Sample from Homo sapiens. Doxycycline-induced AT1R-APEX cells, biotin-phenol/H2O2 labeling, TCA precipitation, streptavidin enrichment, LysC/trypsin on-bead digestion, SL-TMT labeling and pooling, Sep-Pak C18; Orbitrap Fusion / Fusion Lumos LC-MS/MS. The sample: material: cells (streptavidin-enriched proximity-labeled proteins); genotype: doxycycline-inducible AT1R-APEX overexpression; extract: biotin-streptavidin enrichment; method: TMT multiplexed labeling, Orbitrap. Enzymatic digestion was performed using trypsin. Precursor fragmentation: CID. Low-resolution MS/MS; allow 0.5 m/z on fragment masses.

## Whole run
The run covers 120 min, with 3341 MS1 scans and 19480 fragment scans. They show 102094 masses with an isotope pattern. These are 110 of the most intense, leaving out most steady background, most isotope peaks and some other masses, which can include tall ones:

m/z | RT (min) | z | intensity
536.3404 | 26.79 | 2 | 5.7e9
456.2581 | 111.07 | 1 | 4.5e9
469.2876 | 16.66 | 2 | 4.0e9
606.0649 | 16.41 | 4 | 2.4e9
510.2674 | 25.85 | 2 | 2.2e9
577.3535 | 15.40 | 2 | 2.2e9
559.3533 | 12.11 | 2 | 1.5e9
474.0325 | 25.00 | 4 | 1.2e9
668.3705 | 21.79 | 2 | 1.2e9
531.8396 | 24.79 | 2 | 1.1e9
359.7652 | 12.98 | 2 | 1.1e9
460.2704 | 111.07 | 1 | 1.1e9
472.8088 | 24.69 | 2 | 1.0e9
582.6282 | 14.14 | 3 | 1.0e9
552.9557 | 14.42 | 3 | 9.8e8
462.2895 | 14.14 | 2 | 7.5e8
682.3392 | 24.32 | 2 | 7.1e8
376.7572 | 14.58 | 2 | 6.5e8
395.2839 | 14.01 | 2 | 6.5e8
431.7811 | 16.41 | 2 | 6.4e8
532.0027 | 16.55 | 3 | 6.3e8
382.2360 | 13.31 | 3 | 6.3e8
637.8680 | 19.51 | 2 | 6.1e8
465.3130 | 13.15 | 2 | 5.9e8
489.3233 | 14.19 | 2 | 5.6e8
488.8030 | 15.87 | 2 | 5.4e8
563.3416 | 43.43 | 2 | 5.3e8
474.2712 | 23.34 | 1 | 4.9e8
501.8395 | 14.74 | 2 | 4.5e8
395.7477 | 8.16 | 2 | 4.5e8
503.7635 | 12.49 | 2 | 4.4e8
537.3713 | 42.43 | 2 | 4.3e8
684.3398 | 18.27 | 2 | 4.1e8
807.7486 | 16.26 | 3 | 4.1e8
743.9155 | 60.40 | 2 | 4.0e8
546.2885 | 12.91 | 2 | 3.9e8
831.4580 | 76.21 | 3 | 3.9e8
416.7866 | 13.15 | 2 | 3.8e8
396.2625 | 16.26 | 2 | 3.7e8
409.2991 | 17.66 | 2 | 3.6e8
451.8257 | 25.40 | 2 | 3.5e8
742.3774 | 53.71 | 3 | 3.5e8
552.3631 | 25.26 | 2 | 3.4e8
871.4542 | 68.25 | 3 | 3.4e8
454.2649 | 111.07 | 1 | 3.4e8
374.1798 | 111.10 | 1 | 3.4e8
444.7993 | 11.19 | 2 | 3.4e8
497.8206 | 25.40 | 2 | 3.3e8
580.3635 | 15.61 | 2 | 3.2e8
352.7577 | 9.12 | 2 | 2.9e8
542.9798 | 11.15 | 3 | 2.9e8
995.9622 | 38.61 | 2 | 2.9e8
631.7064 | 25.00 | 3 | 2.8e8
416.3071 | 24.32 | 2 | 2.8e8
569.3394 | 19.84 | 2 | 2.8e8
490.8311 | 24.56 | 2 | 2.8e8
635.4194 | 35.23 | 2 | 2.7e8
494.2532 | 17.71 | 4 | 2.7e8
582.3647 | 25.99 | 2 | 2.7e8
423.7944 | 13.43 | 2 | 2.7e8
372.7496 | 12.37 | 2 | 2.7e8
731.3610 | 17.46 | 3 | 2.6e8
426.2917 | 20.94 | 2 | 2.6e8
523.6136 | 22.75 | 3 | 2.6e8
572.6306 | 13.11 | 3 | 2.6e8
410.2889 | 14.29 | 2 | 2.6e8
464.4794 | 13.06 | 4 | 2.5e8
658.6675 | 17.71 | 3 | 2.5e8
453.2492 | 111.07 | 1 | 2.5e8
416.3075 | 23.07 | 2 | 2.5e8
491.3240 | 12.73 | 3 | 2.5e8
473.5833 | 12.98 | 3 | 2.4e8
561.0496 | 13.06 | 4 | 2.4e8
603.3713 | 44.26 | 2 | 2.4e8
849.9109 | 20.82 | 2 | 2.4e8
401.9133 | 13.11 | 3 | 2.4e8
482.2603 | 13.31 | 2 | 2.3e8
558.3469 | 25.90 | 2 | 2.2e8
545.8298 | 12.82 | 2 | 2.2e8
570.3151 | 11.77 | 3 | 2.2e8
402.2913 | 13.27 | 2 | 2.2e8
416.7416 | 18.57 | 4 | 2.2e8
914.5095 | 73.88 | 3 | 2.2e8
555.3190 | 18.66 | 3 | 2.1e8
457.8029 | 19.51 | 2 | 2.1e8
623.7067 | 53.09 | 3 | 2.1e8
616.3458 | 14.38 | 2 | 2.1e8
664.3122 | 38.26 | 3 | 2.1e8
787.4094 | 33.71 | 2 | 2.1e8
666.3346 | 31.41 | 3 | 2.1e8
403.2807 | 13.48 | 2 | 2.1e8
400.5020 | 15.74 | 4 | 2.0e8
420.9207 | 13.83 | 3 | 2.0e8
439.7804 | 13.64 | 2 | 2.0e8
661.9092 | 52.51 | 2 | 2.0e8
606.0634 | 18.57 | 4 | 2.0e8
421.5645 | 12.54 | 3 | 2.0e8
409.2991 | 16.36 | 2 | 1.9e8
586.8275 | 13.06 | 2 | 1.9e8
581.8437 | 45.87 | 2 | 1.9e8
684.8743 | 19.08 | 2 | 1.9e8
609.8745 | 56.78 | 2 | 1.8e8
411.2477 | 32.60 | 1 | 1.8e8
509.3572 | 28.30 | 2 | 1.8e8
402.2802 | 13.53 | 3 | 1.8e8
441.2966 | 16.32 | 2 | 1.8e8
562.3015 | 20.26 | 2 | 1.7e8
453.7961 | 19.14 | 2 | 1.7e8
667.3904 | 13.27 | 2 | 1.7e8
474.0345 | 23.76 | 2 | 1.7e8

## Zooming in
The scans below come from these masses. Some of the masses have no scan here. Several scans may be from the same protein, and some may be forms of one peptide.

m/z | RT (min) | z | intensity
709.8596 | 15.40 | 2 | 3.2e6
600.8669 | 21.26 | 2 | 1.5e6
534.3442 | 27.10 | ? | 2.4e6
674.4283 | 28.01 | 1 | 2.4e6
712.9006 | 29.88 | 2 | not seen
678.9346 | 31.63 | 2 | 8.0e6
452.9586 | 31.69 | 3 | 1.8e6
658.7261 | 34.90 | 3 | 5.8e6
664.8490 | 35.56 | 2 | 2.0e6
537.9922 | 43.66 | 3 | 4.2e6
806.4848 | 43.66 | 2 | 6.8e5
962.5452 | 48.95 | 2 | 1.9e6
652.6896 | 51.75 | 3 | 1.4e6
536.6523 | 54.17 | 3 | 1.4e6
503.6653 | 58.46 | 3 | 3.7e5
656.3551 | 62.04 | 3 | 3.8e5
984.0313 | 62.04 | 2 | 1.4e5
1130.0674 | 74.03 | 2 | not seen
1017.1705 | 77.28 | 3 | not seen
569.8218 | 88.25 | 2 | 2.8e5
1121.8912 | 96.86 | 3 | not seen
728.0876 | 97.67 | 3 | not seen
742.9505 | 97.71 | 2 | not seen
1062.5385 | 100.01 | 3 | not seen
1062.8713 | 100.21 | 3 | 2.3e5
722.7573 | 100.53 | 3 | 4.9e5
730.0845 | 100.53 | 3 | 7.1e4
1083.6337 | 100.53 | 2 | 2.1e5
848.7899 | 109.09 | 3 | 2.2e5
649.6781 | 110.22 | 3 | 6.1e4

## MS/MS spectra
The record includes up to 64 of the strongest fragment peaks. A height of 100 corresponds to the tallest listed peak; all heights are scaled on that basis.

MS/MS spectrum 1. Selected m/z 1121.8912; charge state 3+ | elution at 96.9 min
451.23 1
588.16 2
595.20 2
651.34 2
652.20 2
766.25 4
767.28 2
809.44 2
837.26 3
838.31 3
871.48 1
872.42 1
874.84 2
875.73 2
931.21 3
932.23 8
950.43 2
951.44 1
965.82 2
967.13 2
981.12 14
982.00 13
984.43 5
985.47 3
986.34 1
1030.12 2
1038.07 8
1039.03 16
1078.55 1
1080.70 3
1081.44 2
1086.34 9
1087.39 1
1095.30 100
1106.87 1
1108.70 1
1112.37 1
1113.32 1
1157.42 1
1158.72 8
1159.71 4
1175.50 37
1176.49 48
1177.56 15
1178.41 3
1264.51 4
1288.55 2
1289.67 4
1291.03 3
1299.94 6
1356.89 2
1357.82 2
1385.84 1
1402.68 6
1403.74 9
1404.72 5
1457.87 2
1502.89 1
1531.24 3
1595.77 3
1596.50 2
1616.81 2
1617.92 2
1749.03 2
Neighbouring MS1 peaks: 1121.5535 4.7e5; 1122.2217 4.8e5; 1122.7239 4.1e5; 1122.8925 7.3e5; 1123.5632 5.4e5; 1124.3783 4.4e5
Proposed peptide: [+229.1629]-HLDYLIQC[+57.0215]TN[+0.9840]EMNVNIPQLADSLFER
Estimated probability: 0.50
Close rivals: [+229.1629]-HLDYLIQ[+0.9840]C[+57.0215]TNEMNVNIPQLADSLFER [0.25]; [+229.1629]-HLDYLIQC[+57.0215]TNEMNVN[+0.9840]IPQLADSLFER [0.15]
Localization is not certain.
Protein: Phosphatidylinositol-binding clathrin assembly protein (PICALM, Q13492)
Explained peaks (best match):
m/z 766.25: y6+
m/z 767.28: y6+ isotope
m/z 809.44: b11++
m/z 837.26: y7+
m/z 874.84: b12++
m/z 932.23: b13++ or y8-H2O+
m/z 950.43: y8+
m/z 951.44: y8+ isotope
m/z 981.12: b14++
m/z 984.43: b6+
m/z 985.47: b6+ isotope
m/z 1086.34: b16-H2O++ or b16-NH3++
m/z 1095.30: b16++
m/z 1175.50: y10+
m/z 1264.51: b19++
m/z 1288.55: y11+
m/z 1402.68: y12+
m/z 1531.24: b24++

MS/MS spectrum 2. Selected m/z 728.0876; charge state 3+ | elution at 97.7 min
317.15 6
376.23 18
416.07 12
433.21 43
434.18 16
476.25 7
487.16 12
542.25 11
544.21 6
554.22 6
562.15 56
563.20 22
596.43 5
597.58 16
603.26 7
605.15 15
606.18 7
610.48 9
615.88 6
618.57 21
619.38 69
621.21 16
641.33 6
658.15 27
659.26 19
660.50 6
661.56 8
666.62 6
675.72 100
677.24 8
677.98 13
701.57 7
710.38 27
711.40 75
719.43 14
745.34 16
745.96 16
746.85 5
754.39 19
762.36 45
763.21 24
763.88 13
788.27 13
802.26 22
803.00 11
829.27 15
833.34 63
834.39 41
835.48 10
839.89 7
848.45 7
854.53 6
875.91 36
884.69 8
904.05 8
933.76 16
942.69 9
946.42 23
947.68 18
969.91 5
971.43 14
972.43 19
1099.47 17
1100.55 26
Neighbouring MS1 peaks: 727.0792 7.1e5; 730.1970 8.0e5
Proposed peptide: [+229.1629]-SLLDALEQHLASLEGK[+229.1629]
Estimated probability: 0.99
Protein: Phosphatidylinositol-binding clathrin assembly protein (PICALM, Q13492)
Explained peaks:
m/z 317.15: b1+
m/z 376.23: y1+
m/z 433.21: y2+
m/z 434.18: y2+ isotope
m/z 542.25: y8++
m/z 544.21: y3-H2O+
m/z 562.15: y3+
m/z 563.20: y3+ isotope
m/z 618.57: b9++
m/z 675.72: b10++
m/z 711.40: b11++
m/z 745.34: y5-NH3+ or b12-H2O++
m/z 762.36: y5+
m/z 763.21: y5+ isotope
m/z 833.34: y6+
m/z 834.39: y6+ isotope
m/z 875.91: b14++
m/z 904.05: b15++
m/z 946.42: y7+
m/z 971.43: b7+
m/z 1099.47: b8+

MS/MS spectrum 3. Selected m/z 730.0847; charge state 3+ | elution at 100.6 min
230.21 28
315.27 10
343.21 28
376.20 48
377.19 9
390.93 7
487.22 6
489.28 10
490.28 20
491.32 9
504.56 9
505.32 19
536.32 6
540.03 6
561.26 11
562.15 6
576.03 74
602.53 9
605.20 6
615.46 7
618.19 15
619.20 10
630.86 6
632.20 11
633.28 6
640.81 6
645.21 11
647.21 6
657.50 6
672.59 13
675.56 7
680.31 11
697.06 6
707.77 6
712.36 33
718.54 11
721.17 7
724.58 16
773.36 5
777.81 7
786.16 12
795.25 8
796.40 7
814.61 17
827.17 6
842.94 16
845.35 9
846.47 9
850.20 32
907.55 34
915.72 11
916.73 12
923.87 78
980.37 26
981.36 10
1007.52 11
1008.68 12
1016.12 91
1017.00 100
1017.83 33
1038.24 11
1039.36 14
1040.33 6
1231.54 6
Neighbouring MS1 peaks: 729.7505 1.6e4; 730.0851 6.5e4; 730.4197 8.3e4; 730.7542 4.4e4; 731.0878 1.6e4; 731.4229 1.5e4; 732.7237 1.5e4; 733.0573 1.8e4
Proposed peptide: unidentified

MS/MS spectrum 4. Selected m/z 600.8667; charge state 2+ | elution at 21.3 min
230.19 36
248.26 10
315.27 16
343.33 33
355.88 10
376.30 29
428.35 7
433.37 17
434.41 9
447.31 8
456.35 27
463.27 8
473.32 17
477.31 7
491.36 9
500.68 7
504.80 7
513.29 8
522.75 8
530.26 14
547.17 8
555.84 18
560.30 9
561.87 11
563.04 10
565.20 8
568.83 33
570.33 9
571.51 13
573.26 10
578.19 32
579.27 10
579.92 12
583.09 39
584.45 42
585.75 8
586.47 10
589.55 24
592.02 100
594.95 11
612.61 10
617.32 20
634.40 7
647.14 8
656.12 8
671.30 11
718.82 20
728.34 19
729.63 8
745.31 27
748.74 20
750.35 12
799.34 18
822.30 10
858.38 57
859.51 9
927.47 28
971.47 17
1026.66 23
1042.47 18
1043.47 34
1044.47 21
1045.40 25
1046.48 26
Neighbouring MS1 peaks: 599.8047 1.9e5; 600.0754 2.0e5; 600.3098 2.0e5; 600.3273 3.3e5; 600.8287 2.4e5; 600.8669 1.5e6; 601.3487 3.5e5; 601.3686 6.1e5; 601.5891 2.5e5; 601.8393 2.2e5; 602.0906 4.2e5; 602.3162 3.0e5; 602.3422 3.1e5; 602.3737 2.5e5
Proposed peptide: [+229.1629]-LLQSGAQVR
Estimated probability: 0.99
Protein: 5'-3' exonuclease PLD3 (PLD3, Q8IV08)
Explained peaks:
m/z 315.27: a1+
m/z 343.33: b1+
m/z 428.35: a2+
m/z 456.35: b2+
m/z 473.32: y4+
m/z 513.29: y5-NH3+
m/z 530.26: y5+
m/z 584.45: b3+
m/z 592.02: precursor-H2O++
m/z 617.32: y6+
m/z 671.30: b4+
m/z 728.34: b5+ or y7-NH3+
m/z 745.31: y7+
m/z 799.34: b6+
m/z 858.38: y8+
m/z 859.51: y8+ isotope
m/z 927.47: b7+
m/z 1026.66: b8+

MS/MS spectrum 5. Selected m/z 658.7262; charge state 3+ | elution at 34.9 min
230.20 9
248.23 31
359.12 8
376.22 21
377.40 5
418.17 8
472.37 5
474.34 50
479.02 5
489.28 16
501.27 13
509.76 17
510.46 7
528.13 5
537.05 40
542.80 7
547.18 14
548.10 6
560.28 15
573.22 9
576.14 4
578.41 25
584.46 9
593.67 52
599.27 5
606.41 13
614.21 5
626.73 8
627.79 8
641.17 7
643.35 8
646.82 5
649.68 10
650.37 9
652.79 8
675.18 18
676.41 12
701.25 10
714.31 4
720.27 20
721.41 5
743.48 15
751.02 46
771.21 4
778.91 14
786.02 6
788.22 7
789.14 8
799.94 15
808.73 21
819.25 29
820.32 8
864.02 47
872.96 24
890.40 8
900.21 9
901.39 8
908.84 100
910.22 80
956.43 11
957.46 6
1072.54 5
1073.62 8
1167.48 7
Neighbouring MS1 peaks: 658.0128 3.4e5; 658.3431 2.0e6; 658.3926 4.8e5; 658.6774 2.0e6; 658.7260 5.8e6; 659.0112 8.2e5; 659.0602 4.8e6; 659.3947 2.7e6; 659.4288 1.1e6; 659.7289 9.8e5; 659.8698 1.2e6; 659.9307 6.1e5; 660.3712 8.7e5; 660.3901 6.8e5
Proposed peptide: [+229.1629]-SRSLDLDGIIAEVK[+229.1629]
Estimated probability: 0.55
Close rivals: [+229.1629]-ELQDK[+229.1629]FEHLK[+229.1629] [0.20]
More than one peptide fits the precursor and some of the fragments.
Protein: Keratin, type II cytoskeletal 7 (KRT7, P08729) (or a close relative), if the peptide is right
Explained peaks (best match):
m/z 359.12: y1-NH3+
m/z 376.22: y1+
m/z 377.40: y1+ isotope
m/z 537.05: y8++ or b8++
m/z 560.28: b3+
m/z 593.67: b9++ or y9++
m/z 650.37: b10++
m/z 652.79: precursor-H2O+++
m/z 675.18: y4+
m/z 799.94: b13++

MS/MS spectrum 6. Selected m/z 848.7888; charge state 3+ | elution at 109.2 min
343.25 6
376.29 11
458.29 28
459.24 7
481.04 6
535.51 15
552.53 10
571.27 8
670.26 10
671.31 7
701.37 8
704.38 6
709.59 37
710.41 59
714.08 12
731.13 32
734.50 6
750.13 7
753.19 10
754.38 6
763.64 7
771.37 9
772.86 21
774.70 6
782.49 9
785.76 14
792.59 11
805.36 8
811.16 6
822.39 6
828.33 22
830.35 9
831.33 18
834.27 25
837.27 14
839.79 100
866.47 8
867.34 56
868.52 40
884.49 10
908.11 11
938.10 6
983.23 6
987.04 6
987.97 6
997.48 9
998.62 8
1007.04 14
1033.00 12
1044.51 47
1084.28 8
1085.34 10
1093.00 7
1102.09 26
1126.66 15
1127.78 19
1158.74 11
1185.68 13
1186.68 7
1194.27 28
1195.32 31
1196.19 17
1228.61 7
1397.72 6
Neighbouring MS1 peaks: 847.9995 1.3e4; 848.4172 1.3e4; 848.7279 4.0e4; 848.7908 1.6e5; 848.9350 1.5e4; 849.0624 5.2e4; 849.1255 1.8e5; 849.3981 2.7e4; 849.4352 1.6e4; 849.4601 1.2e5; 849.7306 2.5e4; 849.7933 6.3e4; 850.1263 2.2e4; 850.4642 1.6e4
Proposed peptide: [+229.1629]-IDIVTLLEGPIFDYGNISGTR plus a sodium ion in place of a proton (+21.982 Da), site not determined
Estimated probability: 0.90
Protein: Ankyrin-3 (ANK3, Q12955)
Explained peaks:
m/z 343.25: b1+
m/z 458.29: b2+
m/z 459.24: b2+ isotope
m/z 571.27: b3+
m/z 670.26: b4+
m/z 704.38: y7+
m/z 709.59: y13++
m/z 771.37: b5+
m/z 774.70: y14++
m/z 831.33: y15++
m/z 839.79: b13++
m/z 866.47: b6-H2O+
m/z 867.34: y8+
m/z 868.52: y8+ isotope
m/z 884.49: b6+
m/z 938.10: y17++
m/z 997.48: b7+ or b16-H2O++
m/z 1044.51: y19++
m/z 1126.66: b8+
m/z 1185.68: b20++

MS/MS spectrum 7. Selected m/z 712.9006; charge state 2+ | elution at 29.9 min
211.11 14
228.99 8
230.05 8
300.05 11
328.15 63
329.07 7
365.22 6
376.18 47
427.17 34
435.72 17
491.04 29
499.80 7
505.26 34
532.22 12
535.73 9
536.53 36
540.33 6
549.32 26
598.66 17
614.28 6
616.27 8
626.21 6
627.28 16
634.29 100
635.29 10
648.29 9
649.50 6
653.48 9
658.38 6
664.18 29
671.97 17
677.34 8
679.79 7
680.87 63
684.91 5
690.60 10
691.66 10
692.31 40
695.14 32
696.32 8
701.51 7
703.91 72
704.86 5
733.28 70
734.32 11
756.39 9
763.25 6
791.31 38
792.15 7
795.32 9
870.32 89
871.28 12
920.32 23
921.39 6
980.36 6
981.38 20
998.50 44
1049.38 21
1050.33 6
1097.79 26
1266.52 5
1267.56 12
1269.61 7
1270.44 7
Proposed peptide: [+42.0106]-SVVVQHVEEK[+229.1629]
Estimated probability: 0.99
Protein: Coiled-coil domain-containing protein 71 (CCDC71, Q8IV32)
Explained peaks:
m/z 211.11: b2-H2O+
m/z 228.99: b2+
m/z 300.05: a3+
m/z 328.15: b3+
m/z 376.18: y1+
m/z 427.17: b4+
m/z 435.72: y5++
m/z 499.80: y6++
m/z 505.26: y2+
m/z 540.33: y7-H2O++
m/z 549.32: y7++
m/z 616.27: y3-H2O+
m/z 634.29: y3+
m/z 635.29: y3+ isotope
m/z 648.29: y9++
m/z 692.31: b6+
m/z 703.91: precursor-H2O++
m/z 733.28: y4+
m/z 734.32: y4+ isotope
m/z 791.31: b7+
m/z 792.15: b7+ isotope
m/z 870.32: y5+
m/z 871.28: y5+ isotope
m/z 920.32: b8+
m/z 921.39: b8+ isotope
m/z 980.36: y6-H2O+
m/z 981.38: y6-NH3+
m/z 998.50: y6+
m/z 1049.38: b9+
m/z 1050.33: b9+ isotope

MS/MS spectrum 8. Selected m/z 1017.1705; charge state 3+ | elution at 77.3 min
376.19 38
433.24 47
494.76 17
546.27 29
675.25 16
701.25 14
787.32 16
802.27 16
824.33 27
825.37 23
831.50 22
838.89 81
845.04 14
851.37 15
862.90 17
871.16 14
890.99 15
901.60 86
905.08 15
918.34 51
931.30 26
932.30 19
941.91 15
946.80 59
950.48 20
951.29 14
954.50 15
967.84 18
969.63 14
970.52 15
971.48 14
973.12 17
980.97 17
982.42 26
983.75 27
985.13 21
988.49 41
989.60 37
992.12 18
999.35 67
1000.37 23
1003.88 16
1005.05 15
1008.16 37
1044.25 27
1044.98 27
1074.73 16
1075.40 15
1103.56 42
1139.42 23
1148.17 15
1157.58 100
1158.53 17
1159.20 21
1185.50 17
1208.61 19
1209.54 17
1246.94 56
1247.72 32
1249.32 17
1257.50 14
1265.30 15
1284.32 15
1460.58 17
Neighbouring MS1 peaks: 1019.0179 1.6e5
Proposed peptide: [+229.1629]-NEDLTELLNGMDEELDSPEELGK[+229.1629] selected as M+1
Estimated probability: 0.75
Close rivals: [+229.1629]-NEDLTELLN[+0.9840]GMDEELDSPEELGK[+229.1629] [0.10]
The 1 Da shift has two readings: isotope or deamidation.
Protein: Ankyrin-3 (ANK3, Q12955)
Explained peaks (best match):
m/z 376.19: y1+
m/z 433.24: y2+
m/z 494.76: y7++
m/z 546.27: y3+
m/z 675.25: y4+
m/z 701.25: b4+
m/z 802.27: b5+
m/z 901.60: y6+
m/z 931.30: b6+
m/z 932.30: b6+ isotope
m/z 946.80: y15++
m/z 970.52: y7-H2O+
m/z 988.49: y7+
m/z 1074.73: b17++
m/z 1103.56: y8+
m/z 1157.58: b8+
m/z 1158.53: b8+ isotope

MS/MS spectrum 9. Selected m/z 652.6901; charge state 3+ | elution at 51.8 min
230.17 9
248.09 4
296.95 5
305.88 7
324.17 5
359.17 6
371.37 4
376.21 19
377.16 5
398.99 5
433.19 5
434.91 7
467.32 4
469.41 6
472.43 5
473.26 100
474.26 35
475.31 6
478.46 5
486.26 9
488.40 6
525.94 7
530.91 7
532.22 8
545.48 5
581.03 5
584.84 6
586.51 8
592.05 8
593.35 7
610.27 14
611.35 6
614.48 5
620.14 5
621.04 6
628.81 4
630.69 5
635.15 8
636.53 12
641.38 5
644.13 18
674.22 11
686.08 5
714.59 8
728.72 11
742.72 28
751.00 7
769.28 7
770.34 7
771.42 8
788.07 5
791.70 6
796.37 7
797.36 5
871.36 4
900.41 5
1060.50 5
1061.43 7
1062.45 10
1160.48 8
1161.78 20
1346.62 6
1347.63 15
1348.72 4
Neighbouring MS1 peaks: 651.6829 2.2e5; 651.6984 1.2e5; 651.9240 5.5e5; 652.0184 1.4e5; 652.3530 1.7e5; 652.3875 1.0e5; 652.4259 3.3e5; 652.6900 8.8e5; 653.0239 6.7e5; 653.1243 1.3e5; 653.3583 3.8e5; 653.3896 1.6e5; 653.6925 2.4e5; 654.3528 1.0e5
Proposed peptide: [+229.1629]-QQPWYEVWHPK[+229.1629]
Estimated probability: 0.99
Protein: Polyamine-transporting ATPase 13A3 (ATP13A3, Q9H7F0)
Explained peaks:
m/z 359.17: y1-NH3+
m/z 376.21: y1+
m/z 377.16: y1+ isotope
m/z 473.26: y2+
m/z 474.26: y2+ isotope
m/z 486.26: b2+
m/z 593.35: y3-NH3+
m/z 610.27: y3+
m/z 611.35: y3+ isotope
m/z 674.22: b8++
m/z 742.72: b9++
m/z 769.28: b4+
m/z 796.37: y4+
m/z 1061.43: b6+
m/z 1160.48: b7+
m/z 1346.62: b8+

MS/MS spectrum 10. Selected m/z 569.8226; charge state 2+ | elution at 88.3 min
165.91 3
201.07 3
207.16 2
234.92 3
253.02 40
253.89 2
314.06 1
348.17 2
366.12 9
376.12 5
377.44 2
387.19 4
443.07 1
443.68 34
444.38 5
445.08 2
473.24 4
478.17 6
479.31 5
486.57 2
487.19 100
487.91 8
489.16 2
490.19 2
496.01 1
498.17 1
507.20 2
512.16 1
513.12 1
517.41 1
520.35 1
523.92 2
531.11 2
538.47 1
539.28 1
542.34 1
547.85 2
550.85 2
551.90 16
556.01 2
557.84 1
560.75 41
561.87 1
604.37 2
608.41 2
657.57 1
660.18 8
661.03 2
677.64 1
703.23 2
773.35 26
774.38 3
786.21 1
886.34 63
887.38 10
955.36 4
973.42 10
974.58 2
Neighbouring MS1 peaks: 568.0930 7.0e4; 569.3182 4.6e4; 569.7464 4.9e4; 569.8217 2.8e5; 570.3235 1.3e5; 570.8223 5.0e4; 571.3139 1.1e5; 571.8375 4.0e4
Proposed peptide: [+229.1629]-MGIEILSF
Estimated probability: 0.99
Protein: Flotillin-2 (FLOT2, Q14254)
Explained peaks:
m/z 165.91: y1+
m/z 234.92: y2-H2O+
m/z 253.02: y2+
m/z 348.17: y3-H2O+
m/z 366.12: y3+
m/z 560.75: precursor-H2O++
m/z 660.18: b4+
m/z 661.03: b4+ isotope
m/z 773.35: b5+
m/z 774.38: b5+ isotope
m/z 886.34: b6+
m/z 887.38: b6+ isotope
m/z 955.36: b7-H2O+
m/z 973.42: b7+
m/z 974.58: b7+ isotope

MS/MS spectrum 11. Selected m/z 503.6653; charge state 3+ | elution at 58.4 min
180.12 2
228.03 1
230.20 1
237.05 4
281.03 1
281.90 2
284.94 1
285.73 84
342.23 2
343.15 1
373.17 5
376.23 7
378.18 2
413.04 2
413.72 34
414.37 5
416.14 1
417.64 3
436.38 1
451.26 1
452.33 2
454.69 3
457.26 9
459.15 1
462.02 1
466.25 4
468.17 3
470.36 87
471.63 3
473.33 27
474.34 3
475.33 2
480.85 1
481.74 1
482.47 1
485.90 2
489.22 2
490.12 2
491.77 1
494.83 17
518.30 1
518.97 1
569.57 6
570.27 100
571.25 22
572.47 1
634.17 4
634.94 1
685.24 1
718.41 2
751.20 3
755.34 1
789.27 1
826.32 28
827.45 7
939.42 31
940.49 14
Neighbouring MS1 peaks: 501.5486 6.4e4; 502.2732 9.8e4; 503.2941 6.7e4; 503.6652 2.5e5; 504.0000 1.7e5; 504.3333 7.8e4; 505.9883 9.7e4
Proposed peptide: [+229.1629]-VIIAEALPPK[+229.1629]
Estimated probability: 0.99
Protein: Polyamine-transporting ATPase 13A3 (ATP13A3, Q9H7F0)
Explained peaks:
m/z 237.05: y2++
m/z 285.73: y3++
m/z 376.23: y1+
m/z 413.72: b6++
m/z 470.36: b7++
m/z 473.33: y2+
m/z 474.34: y2+ isotope
m/z 570.27: y3+
m/z 571.25: y3+ isotope
m/z 826.32: b6+
m/z 827.45: b6+ isotope
m/z 939.42: b7+
m/z 940.49: b7+ isotope

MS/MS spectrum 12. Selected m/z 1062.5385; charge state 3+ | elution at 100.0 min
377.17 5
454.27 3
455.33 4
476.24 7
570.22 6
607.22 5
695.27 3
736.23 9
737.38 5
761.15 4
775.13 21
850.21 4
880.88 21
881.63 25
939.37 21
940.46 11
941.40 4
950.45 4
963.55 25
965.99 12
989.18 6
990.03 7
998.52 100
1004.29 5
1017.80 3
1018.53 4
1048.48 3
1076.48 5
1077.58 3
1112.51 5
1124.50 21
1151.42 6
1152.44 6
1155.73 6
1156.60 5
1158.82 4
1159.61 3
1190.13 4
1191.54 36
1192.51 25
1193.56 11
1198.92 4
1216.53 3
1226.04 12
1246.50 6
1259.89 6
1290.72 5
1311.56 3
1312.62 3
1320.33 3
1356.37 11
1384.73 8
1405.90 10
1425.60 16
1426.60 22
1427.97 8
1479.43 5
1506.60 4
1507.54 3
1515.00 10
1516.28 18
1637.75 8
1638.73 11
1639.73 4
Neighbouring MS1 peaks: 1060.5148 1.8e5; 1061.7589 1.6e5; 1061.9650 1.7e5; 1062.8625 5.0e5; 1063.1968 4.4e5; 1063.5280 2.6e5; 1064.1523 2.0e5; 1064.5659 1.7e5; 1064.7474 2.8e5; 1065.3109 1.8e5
Proposed peptide: [+229.1629]-FVMEGGLLDK[+229.1629]PDNC[+57.0215]PDMLFELMR
Estimated probability: 0.99
Protein: Insulin-like growth factor 1 receptor (IGF1R, P08069)
Explained peaks:
m/z 377.17: b1+
m/z 476.24: b2+
m/z 607.22: b3+
m/z 695.27: y5+
m/z 736.23: b4+
m/z 737.38: b4+ isotope
m/z 775.13: b10++
m/z 850.21: b6+
m/z 880.88: b12++
m/z 939.37: y7+
m/z 940.46: y7+ isotope
m/z 963.55: b7+
m/z 1076.48: b8+
m/z 1077.58: b8+ isotope
m/z 1124.50: b16++
m/z 1151.42: y9+
m/z 1191.54: b9+
m/z 1192.51: b9+ isotope
m/z 1226.04: y19++
m/z 1311.56: y10+
m/z 1425.60: y11+
m/z 1637.75: y13+

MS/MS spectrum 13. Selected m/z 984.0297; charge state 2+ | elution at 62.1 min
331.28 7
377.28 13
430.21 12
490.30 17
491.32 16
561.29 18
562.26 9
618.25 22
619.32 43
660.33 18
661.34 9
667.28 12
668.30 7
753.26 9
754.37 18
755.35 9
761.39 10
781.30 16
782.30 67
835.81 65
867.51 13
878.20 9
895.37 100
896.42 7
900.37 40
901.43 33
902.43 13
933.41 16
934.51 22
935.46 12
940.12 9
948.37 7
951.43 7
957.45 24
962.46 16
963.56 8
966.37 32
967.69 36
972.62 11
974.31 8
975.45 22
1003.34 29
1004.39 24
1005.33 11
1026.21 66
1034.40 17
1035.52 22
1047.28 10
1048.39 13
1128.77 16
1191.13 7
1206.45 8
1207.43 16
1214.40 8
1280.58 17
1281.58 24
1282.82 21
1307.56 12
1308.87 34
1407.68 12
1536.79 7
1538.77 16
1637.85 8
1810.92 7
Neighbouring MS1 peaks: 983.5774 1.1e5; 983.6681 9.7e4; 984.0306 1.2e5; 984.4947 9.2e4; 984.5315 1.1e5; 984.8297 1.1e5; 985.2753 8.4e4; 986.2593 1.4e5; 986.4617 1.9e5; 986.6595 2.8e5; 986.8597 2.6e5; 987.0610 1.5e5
Proposed peptide: [+229.1629]-TVMVTGDSMLTAVSVAR
Estimated probability: 0.90
Protein: Polyamine-transporting ATPase 13A3 (ATP13A3, Q9H7F0)
Explained peaks:
m/z 331.28: b1+
m/z 430.21: b2+
m/z 561.29: b3+
m/z 660.33: b4+
m/z 661.34: b4+ isotope
m/z 761.39: b5+
m/z 933.41: b7+
m/z 1034.40: y10+
m/z 1206.45: y12+
m/z 1307.56: y13+

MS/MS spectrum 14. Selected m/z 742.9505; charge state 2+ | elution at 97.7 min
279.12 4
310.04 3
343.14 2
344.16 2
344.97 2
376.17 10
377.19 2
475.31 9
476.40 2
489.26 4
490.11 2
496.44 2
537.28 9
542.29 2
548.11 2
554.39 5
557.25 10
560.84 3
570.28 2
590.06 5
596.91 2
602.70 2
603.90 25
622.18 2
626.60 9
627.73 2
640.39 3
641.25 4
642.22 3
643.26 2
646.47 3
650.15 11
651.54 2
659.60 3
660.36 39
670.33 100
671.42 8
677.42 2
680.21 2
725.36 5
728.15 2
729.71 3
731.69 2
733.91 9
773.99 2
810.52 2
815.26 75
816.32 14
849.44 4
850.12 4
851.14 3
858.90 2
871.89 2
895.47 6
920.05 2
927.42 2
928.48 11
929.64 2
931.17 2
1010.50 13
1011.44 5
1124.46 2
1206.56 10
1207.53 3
Proposed peptide: [+229.1629]-ITIIPQDPVLF
Estimated probability: 0.99
Protein: Multidrug resistance-associated protein 1 (ABCC1, P33527)
Explained peaks:
m/z 279.12: y2+
m/z 475.31: y4+
m/z 476.40: y4+ isotope
m/z 557.25: b3+
m/z 590.06: y5+
m/z 670.33: b4+
m/z 671.42: b4+ isotope
m/z 733.91: precursor-H2O++
m/z 815.26: y7+
m/z 816.32: y7+ isotope
m/z 895.47: b6+
m/z 928.48: y8+
m/z 929.64: y8+ isotope
m/z 1010.50: b7+
m/z 1011.44: b7+ isotope
m/z 1124.46: y10-H2O+
m/z 1206.56: b9+
m/z 1207.53: b9+ isotope

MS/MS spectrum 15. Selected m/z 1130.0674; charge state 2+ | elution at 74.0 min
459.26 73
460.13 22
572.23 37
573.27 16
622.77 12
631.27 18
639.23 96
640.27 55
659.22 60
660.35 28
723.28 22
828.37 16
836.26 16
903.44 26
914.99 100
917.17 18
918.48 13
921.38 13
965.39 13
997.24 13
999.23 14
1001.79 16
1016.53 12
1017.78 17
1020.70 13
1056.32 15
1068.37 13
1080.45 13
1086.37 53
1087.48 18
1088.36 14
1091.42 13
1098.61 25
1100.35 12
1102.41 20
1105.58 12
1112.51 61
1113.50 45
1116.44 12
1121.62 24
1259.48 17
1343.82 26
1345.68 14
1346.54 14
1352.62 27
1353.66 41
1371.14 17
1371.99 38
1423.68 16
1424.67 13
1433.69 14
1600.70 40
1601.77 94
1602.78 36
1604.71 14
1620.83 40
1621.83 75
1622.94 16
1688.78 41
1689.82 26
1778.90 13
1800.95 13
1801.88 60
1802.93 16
Proposed peptide: [+229.1629]-NDLSPASSGNAVYDFFIGR
Estimated probability: 0.99
Protein: Delta(14)-sterol reductase LBR (LBR, Q14739)
Explained peaks:
m/z 459.26: b2+
m/z 460.13: b2+ isotope
m/z 572.23: b3+
m/z 573.27: b3+ isotope
m/z 631.27: a4+
m/z 639.23: y5+
m/z 659.22: b4+
m/z 660.35: b4+ isotope
m/z 917.17: y7+
m/z 1016.53: y8+
m/z 1345.68: y12+
m/z 1346.54: y12+ isotope
m/z 1600.70: y15+
m/z 1620.83: b14+
m/z 1800.95: y17+

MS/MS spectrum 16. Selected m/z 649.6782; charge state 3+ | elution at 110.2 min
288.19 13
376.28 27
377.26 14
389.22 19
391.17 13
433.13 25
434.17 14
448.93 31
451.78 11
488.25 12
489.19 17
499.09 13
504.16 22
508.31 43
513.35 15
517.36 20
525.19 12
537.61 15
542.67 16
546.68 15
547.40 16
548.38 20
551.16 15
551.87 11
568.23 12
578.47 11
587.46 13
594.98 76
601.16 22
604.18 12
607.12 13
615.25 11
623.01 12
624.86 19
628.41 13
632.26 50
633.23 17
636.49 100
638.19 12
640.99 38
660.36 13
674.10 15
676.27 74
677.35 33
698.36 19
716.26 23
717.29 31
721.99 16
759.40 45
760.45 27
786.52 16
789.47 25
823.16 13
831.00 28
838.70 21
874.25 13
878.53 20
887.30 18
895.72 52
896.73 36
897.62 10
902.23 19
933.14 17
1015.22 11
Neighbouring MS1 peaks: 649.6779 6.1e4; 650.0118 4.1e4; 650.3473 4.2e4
Proposed peptide: [+229.1629]-GFLEFVEDFIQVPR with a sodium ion in place of a proton (+21.982 Da) (unlocalised)
Estimated probability: 0.90
Protein: RNA-binding protein FXR1 (FXR1, P51114)
Explained peaks:
m/z 448.93: y7++
m/z 499.09: y4+
m/z 513.35: y8++
m/z 547.40: b3+
m/z 594.98: b8++
m/z 636.49: y10++
m/z 676.27: b4+
m/z 677.35: b4+ isotope
m/z 759.40: y6+
m/z 760.45: y6+ isotope
m/z 831.00: y13++
m/z 838.70: b12++

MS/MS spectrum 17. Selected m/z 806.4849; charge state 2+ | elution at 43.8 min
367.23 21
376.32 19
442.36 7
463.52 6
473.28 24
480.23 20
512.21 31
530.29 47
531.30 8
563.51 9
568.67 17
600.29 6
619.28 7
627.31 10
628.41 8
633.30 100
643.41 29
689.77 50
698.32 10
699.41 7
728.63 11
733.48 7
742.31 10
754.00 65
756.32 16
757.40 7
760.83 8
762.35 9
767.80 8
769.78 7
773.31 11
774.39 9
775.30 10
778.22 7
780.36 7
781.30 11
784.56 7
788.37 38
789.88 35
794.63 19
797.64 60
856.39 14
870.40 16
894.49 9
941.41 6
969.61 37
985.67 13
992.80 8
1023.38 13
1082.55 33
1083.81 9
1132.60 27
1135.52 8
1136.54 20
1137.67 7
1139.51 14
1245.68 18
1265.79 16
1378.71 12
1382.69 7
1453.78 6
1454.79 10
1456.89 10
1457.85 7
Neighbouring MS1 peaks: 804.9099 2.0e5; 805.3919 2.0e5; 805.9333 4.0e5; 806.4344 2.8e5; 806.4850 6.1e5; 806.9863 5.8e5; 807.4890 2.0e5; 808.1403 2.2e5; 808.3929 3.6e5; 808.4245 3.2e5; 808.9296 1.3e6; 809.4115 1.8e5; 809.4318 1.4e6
Proposed peptide: [+229.1629]-HIFENVIGPK[+229.1629]
Estimated probability: 0.99
Protein: Multidrug resistance-associated protein 1 (ABCC1, P33527)
Explained peaks:
m/z 367.23: b1+
m/z 376.32: y1+
m/z 473.28: y2+
m/z 480.23: b2+
m/z 512.21: y3-H2O+
m/z 530.29: y3+
m/z 531.30: y3+ isotope
m/z 627.31: b3+
m/z 643.41: y4+
m/z 742.31: y5+
m/z 756.32: b4+
m/z 757.40: b4+ isotope
m/z 797.64: precursor-H2O++
m/z 856.39: y6+
m/z 870.40: b5+
m/z 941.41: a6+
m/z 969.61: b6+
m/z 985.67: y7+
m/z 1082.55: b7+
m/z 1132.60: y8+
m/z 1139.51: b8+
m/z 1245.68: y9+

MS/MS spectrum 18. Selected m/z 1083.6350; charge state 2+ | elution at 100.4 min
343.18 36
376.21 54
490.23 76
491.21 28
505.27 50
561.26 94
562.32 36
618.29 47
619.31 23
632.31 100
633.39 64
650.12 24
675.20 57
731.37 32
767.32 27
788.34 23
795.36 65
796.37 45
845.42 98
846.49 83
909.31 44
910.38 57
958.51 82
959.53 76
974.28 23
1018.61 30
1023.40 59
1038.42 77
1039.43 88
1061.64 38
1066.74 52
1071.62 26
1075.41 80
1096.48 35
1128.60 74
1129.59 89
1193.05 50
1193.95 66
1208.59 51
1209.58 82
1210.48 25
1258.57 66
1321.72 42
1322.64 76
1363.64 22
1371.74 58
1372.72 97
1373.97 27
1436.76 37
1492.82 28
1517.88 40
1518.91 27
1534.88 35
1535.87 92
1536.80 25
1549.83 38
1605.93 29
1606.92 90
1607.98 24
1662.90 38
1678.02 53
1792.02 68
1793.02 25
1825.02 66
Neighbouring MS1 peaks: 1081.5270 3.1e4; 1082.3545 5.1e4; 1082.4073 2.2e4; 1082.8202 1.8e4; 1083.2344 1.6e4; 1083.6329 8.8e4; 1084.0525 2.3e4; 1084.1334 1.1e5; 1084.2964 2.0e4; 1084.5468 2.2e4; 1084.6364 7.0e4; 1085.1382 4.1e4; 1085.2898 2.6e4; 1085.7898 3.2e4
Proposed peptide: [+229.1629]-LFAAYNEGIINLLEK[+229.1629]
Estimated probability: 0.99
Protein: Phosphatidylinositol-binding clathrin assembly protein (PICALM, Q13492)
Explained peaks:
m/z 343.18: b1+
m/z 376.21: y1+
m/z 490.23: b2+
m/z 491.21: b2+ isotope
m/z 505.27: y2+
m/z 561.26: b3+
m/z 562.32: b3+ isotope
m/z 618.29: y3+
m/z 619.31: y3+ isotope
m/z 632.31: b4+
m/z 731.37: y4+
m/z 767.32: a5+
m/z 795.36: b5+
m/z 845.42: y5+
m/z 909.31: b6+
m/z 958.51: y6+
m/z 1038.42: b7+
m/z 1071.62: y7+
m/z 1128.60: y8+
m/z 1208.59: b9+
m/z 1321.72: b10+
m/z 1371.74: y10+
m/z 1534.88: y11+
m/z 1605.93: y12+

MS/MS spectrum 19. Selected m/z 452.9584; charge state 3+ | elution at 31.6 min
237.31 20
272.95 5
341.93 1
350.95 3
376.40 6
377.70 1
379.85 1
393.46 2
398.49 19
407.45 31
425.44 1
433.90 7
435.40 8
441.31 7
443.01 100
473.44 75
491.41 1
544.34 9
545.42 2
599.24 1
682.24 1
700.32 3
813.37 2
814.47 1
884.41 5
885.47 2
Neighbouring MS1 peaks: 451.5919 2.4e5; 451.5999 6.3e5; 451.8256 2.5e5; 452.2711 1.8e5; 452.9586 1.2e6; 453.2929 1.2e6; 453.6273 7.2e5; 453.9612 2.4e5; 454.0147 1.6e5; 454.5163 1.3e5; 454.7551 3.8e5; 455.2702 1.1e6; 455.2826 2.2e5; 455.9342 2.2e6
Proposed peptide: [+229.1629]-QLQTLAPK[+229.1629]
Estimated probability: 0.99
Protein: 5'-3' exonuclease PLD3 (PLD3, Q8IV08)
Explained peaks:
m/z 237.31: y2++
m/z 272.95: y3++
m/z 350.95: b4++
m/z 376.40: y1+
m/z 398.49: b5-H2O++
m/z 407.45: b5++
m/z 433.90: b6-H2O++
m/z 443.01: b6++
m/z 473.44: y2+
m/z 544.34: y3+
m/z 545.42: y3+ isotope
m/z 700.32: b4+
m/z 813.37: b5+
m/z 814.47: b5+ isotope
m/z 884.41: b6+
m/z 885.47: b6+ isotope

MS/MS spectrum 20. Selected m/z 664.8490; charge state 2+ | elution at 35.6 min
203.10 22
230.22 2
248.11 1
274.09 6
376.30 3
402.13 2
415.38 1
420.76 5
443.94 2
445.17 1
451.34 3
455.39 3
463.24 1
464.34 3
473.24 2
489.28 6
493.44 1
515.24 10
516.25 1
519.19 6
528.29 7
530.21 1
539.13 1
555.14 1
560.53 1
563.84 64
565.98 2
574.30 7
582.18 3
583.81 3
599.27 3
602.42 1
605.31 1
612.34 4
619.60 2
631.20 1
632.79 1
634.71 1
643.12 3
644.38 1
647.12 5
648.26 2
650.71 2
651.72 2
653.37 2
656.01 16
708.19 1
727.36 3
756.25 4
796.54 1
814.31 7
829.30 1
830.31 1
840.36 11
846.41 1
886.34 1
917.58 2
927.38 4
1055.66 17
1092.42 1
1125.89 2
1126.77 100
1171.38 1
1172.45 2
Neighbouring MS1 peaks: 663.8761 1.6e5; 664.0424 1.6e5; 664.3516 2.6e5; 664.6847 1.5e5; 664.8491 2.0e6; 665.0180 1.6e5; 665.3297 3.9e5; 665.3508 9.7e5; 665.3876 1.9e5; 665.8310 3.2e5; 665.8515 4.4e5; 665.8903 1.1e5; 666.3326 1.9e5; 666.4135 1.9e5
Proposed peptide: [+229.1629]-GDIPDLSQAPS
Estimated probability: 0.99
Protein: Phosphatidylinositol-binding clathrin assembly protein (PICALM, Q13492)
Explained peaks:
m/z 203.10: y2+
m/z 274.09: y3+
m/z 489.28: y5+
m/z 515.24: b3+
m/z 516.25: b3+ isotope
m/z 612.34: b4+
m/z 656.01: precursor-H2O++
m/z 727.36: b5+
m/z 814.31: y8+
m/z 840.36: b6+
m/z 1055.66: b8+
m/z 1126.77: b9+

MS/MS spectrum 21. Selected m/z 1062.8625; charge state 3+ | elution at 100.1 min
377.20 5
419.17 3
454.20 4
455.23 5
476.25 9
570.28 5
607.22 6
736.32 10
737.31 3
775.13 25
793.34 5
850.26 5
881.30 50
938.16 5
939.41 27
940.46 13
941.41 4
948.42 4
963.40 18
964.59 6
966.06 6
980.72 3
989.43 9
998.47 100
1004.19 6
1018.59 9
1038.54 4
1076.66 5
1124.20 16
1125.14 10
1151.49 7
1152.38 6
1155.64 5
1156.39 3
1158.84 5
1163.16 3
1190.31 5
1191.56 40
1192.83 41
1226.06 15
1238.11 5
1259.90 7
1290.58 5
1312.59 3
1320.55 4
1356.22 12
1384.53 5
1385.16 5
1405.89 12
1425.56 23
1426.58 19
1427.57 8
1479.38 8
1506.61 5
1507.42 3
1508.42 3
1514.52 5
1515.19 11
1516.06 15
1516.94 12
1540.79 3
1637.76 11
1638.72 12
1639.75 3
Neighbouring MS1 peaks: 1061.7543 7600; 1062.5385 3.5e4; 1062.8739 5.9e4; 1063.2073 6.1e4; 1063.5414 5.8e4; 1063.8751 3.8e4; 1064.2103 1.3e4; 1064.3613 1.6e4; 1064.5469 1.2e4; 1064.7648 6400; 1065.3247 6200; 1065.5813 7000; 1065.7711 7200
Against scan 12, the neutral mass is about 0.97 Da heavier. The peaks in common include that scan's b7+, b8+, b9+, b10++, b12++, y7+, y9+ and y19++.
Proposed peptide: [+229.1629]-FVMEGGLLDK[+229.1629]PDN[+0.9840]C[+57.0215]PDMLFELMR
Estimated probability: 0.50
Protein: Insulin-like growth factor 1 receptor (IGF1R, P08069), if the peptide is right
Explained peaks:
m/z 377.20: b1+
m/z 419.17: y3+
m/z 476.25: b2+
m/z 607.22: b3+
m/z 736.32: b4+
m/z 737.31: b4+ isotope
m/z 775.13: b10++
m/z 793.34: b5+
m/z 850.26: b6+
m/z 881.30: b12++
m/z 939.41: y7+
m/z 940.46: y7+ isotope
m/z 963.40: b7+
m/z 964.59: b7+ isotope
m/z 989.43: y14-H2O++
m/z 998.47: y14++
m/z 1018.59: b14++
m/z 1076.66: b8+
m/z 1151.49: y9+
m/z 1152.38: y9+ isotope
m/z 1190.31: b17++
m/z 1191.56: b9+
m/z 1226.06: y19++
m/z 1290.58: y20++
m/z 1356.22: y21++
m/z 1385.16: b20++
m/z 1405.89: y22++
m/z 1506.61: b22++

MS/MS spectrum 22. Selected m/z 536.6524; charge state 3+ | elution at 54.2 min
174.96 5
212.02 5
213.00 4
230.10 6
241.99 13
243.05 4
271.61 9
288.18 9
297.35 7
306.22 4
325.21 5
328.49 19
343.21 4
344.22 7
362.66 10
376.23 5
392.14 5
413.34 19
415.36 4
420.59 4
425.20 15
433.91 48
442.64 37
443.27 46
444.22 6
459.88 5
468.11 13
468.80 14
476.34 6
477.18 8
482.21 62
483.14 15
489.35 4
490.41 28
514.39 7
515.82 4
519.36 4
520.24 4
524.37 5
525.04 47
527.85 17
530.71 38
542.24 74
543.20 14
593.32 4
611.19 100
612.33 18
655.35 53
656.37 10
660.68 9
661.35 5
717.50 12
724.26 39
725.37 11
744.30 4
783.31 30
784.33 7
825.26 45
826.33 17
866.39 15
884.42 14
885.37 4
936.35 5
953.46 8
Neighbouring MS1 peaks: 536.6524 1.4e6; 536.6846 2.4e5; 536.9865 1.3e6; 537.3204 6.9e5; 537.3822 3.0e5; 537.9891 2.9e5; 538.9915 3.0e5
Proposed peptide: [+229.1629]-NVVLQTLEGHLR
Estimated probability: 0.99
Protein: Flotillin-2 (FLOT2, Q14254)
Explained peaks:
m/z 174.96: y1+
m/z 271.61: b3++
m/z 288.18: y2+
m/z 306.22: y5++
m/z 344.22: b1+
m/z 362.66: y6++
m/z 413.34: y7++
m/z 425.20: y3+
m/z 433.91: b6-H2O++
m/z 442.64: b6++
m/z 468.11: y8-H2O++
m/z 477.18: y8++
m/z 482.21: y4+
m/z 483.14: y4+ isotope
m/z 490.41: b7-H2O++
m/z 530.71: precursor-H2O+++
m/z 542.24: b3+
m/z 543.20: b3+ isotope
m/z 611.19: y5+
m/z 612.33: y5+ isotope
m/z 655.35: b4+
m/z 656.37: b4+ isotope
m/z 660.68: b10++
m/z 717.50: b11++
m/z 724.26: y6+
m/z 725.37: y6+ isotope
m/z 783.31: b5+
m/z 784.33: b5+ isotope
m/z 825.26: y7+
m/z 826.33: y7+ isotope
m/z 866.39: b6-H2O+
m/z 884.42: b6+
m/z 885.37: b6+ isotope
m/z 936.35: y8-NH3+
m/z 953.46: y8+

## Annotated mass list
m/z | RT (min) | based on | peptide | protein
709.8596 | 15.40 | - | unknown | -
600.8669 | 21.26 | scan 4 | [+229.1629]-LLQSGAQVR | PLD3
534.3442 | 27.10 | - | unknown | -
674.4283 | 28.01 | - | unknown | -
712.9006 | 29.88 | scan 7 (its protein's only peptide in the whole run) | [+42.0106]-SVVVQHVEEK[+229.1629] | CCDC71 (rests on one peptide)
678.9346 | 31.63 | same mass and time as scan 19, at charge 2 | [+229.1629]-QLQTLAPK[+229.1629] | PLD3
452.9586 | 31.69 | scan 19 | [+229.1629]-QLQTLAPK[+229.1629] | PLD3
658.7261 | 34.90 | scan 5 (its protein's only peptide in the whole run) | [+229.1629]-SRSLDLDGIIAEVK[+229.1629] (uncertain) | KRT7 (or a close relative), if the peptide is right (rests on one peptide)
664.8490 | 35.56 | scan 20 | [+229.1629]-GDIPDLSQAPS | PICALM
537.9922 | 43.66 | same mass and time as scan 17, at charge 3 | [+229.1629]-HIFENVIGPK[+229.1629] | ABCC1
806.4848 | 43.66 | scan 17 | [+229.1629]-HIFENVIGPK[+229.1629] | ABCC1
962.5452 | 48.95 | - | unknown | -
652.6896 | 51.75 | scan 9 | [+229.1629]-QQPWYEVWHPK[+229.1629] | ATP13A3
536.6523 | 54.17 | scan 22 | [+229.1629]-NVVLQTLEGHLR | FLOT2
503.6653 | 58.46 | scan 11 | [+229.1629]-VIIAEALPPK[+229.1629] | ATP13A3
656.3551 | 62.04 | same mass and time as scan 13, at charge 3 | [+229.1629]-TVMVTGDSMLTAVSVAR | ATP13A3
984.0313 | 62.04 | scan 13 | [+229.1629]-TVMVTGDSMLTAVSVAR | ATP13A3
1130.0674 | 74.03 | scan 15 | [+229.1629]-NDLSPASSGNAVYDFFIGR | LBR
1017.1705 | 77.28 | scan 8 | [+229.1629]-NEDLTELLNGMDEELDSPEELGK[+229.1629] selected as M+1 (uncertain) | ANK3
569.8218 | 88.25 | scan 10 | [+229.1629]-MGIEILSF | FLOT2
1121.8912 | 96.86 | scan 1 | [+229.1629]-HLDYLIQC[+57.0215]TN[+0.9840]EMNVNIPQLADSLFER (site uncertain) | PICALM
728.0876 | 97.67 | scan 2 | [+229.1629]-SLLDALEQHLASLEGK[+229.1629] | PICALM
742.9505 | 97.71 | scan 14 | [+229.1629]-ITIIPQDPVLF | ABCC1
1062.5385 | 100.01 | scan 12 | [+229.1629]-FVMEGGLLDK[+229.1629]PDNC[+57.0215]PDMLFELMR | IGF1R
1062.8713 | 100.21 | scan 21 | [+229.1629]-FVMEGGLLDK[+229.1629]PDN[+0.9840]C[+57.0215]PDMLFELMR (uncertain) | IGF1R, if the peptide is right
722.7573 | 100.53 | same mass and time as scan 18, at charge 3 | [+229.1629]-LFAAYNEGIINLLEK[+229.1629] | PICALM
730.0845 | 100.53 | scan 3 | unknown | -
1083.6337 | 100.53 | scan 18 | [+229.1629]-LFAAYNEGIINLLEK[+229.1629] | PICALM
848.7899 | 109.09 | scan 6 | [+229.1629]-IDIVTLLEGPIFDYGNISGTR plus a sodium ion in place of a proton (+21.982 Da), site not determined | ANK3
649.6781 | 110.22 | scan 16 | [+229.1629]-GFLEFVEDFIQVPR plus a sodium ion in place of a proton (+21.982 Da), site not determined | FXR1

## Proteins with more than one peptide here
- Scans 1, 2, 18 and 20: 4 peptides of Phosphatidylinositol-binding clathrin assembly protein (PICALM, Q13492). These scans cover residues 41-66, 207-221 and 262-288 of its 652 residues.
- Scans 4 and 19: 2 peptides of 5'-3' exonuclease PLD3 (PLD3, Q8IV08). These scans cover residues 150-157 and 180-188 of its 490 residues.
- Scans 6 and 8: 2 peptides of Ankyrin-3 (ANK3, Q12955). These scans cover residues 1097-1119 and 4164-4184 of its 4377 residues.
- Scans 9, 11 and 13: 3 peptides of Polyamine-transporting ATPase 13A3 (ATP13A3, Q9H7F0). These scans cover residues 744-760, 771-780 and 1030-1040 of its 1226 residues.
- Scans 10 and 22: 2 peptides of Flotillin-2 (FLOT2, Q14254). These scans cover residues 101-112 and 145-152 of its 428 residues.
- Scans 14 and 17: 2 peptides of Multidrug resistance-associated protein 1 (ABCC1, P33527). These scans cover residues 805-814 and 1370-1380 of its 1531 residues.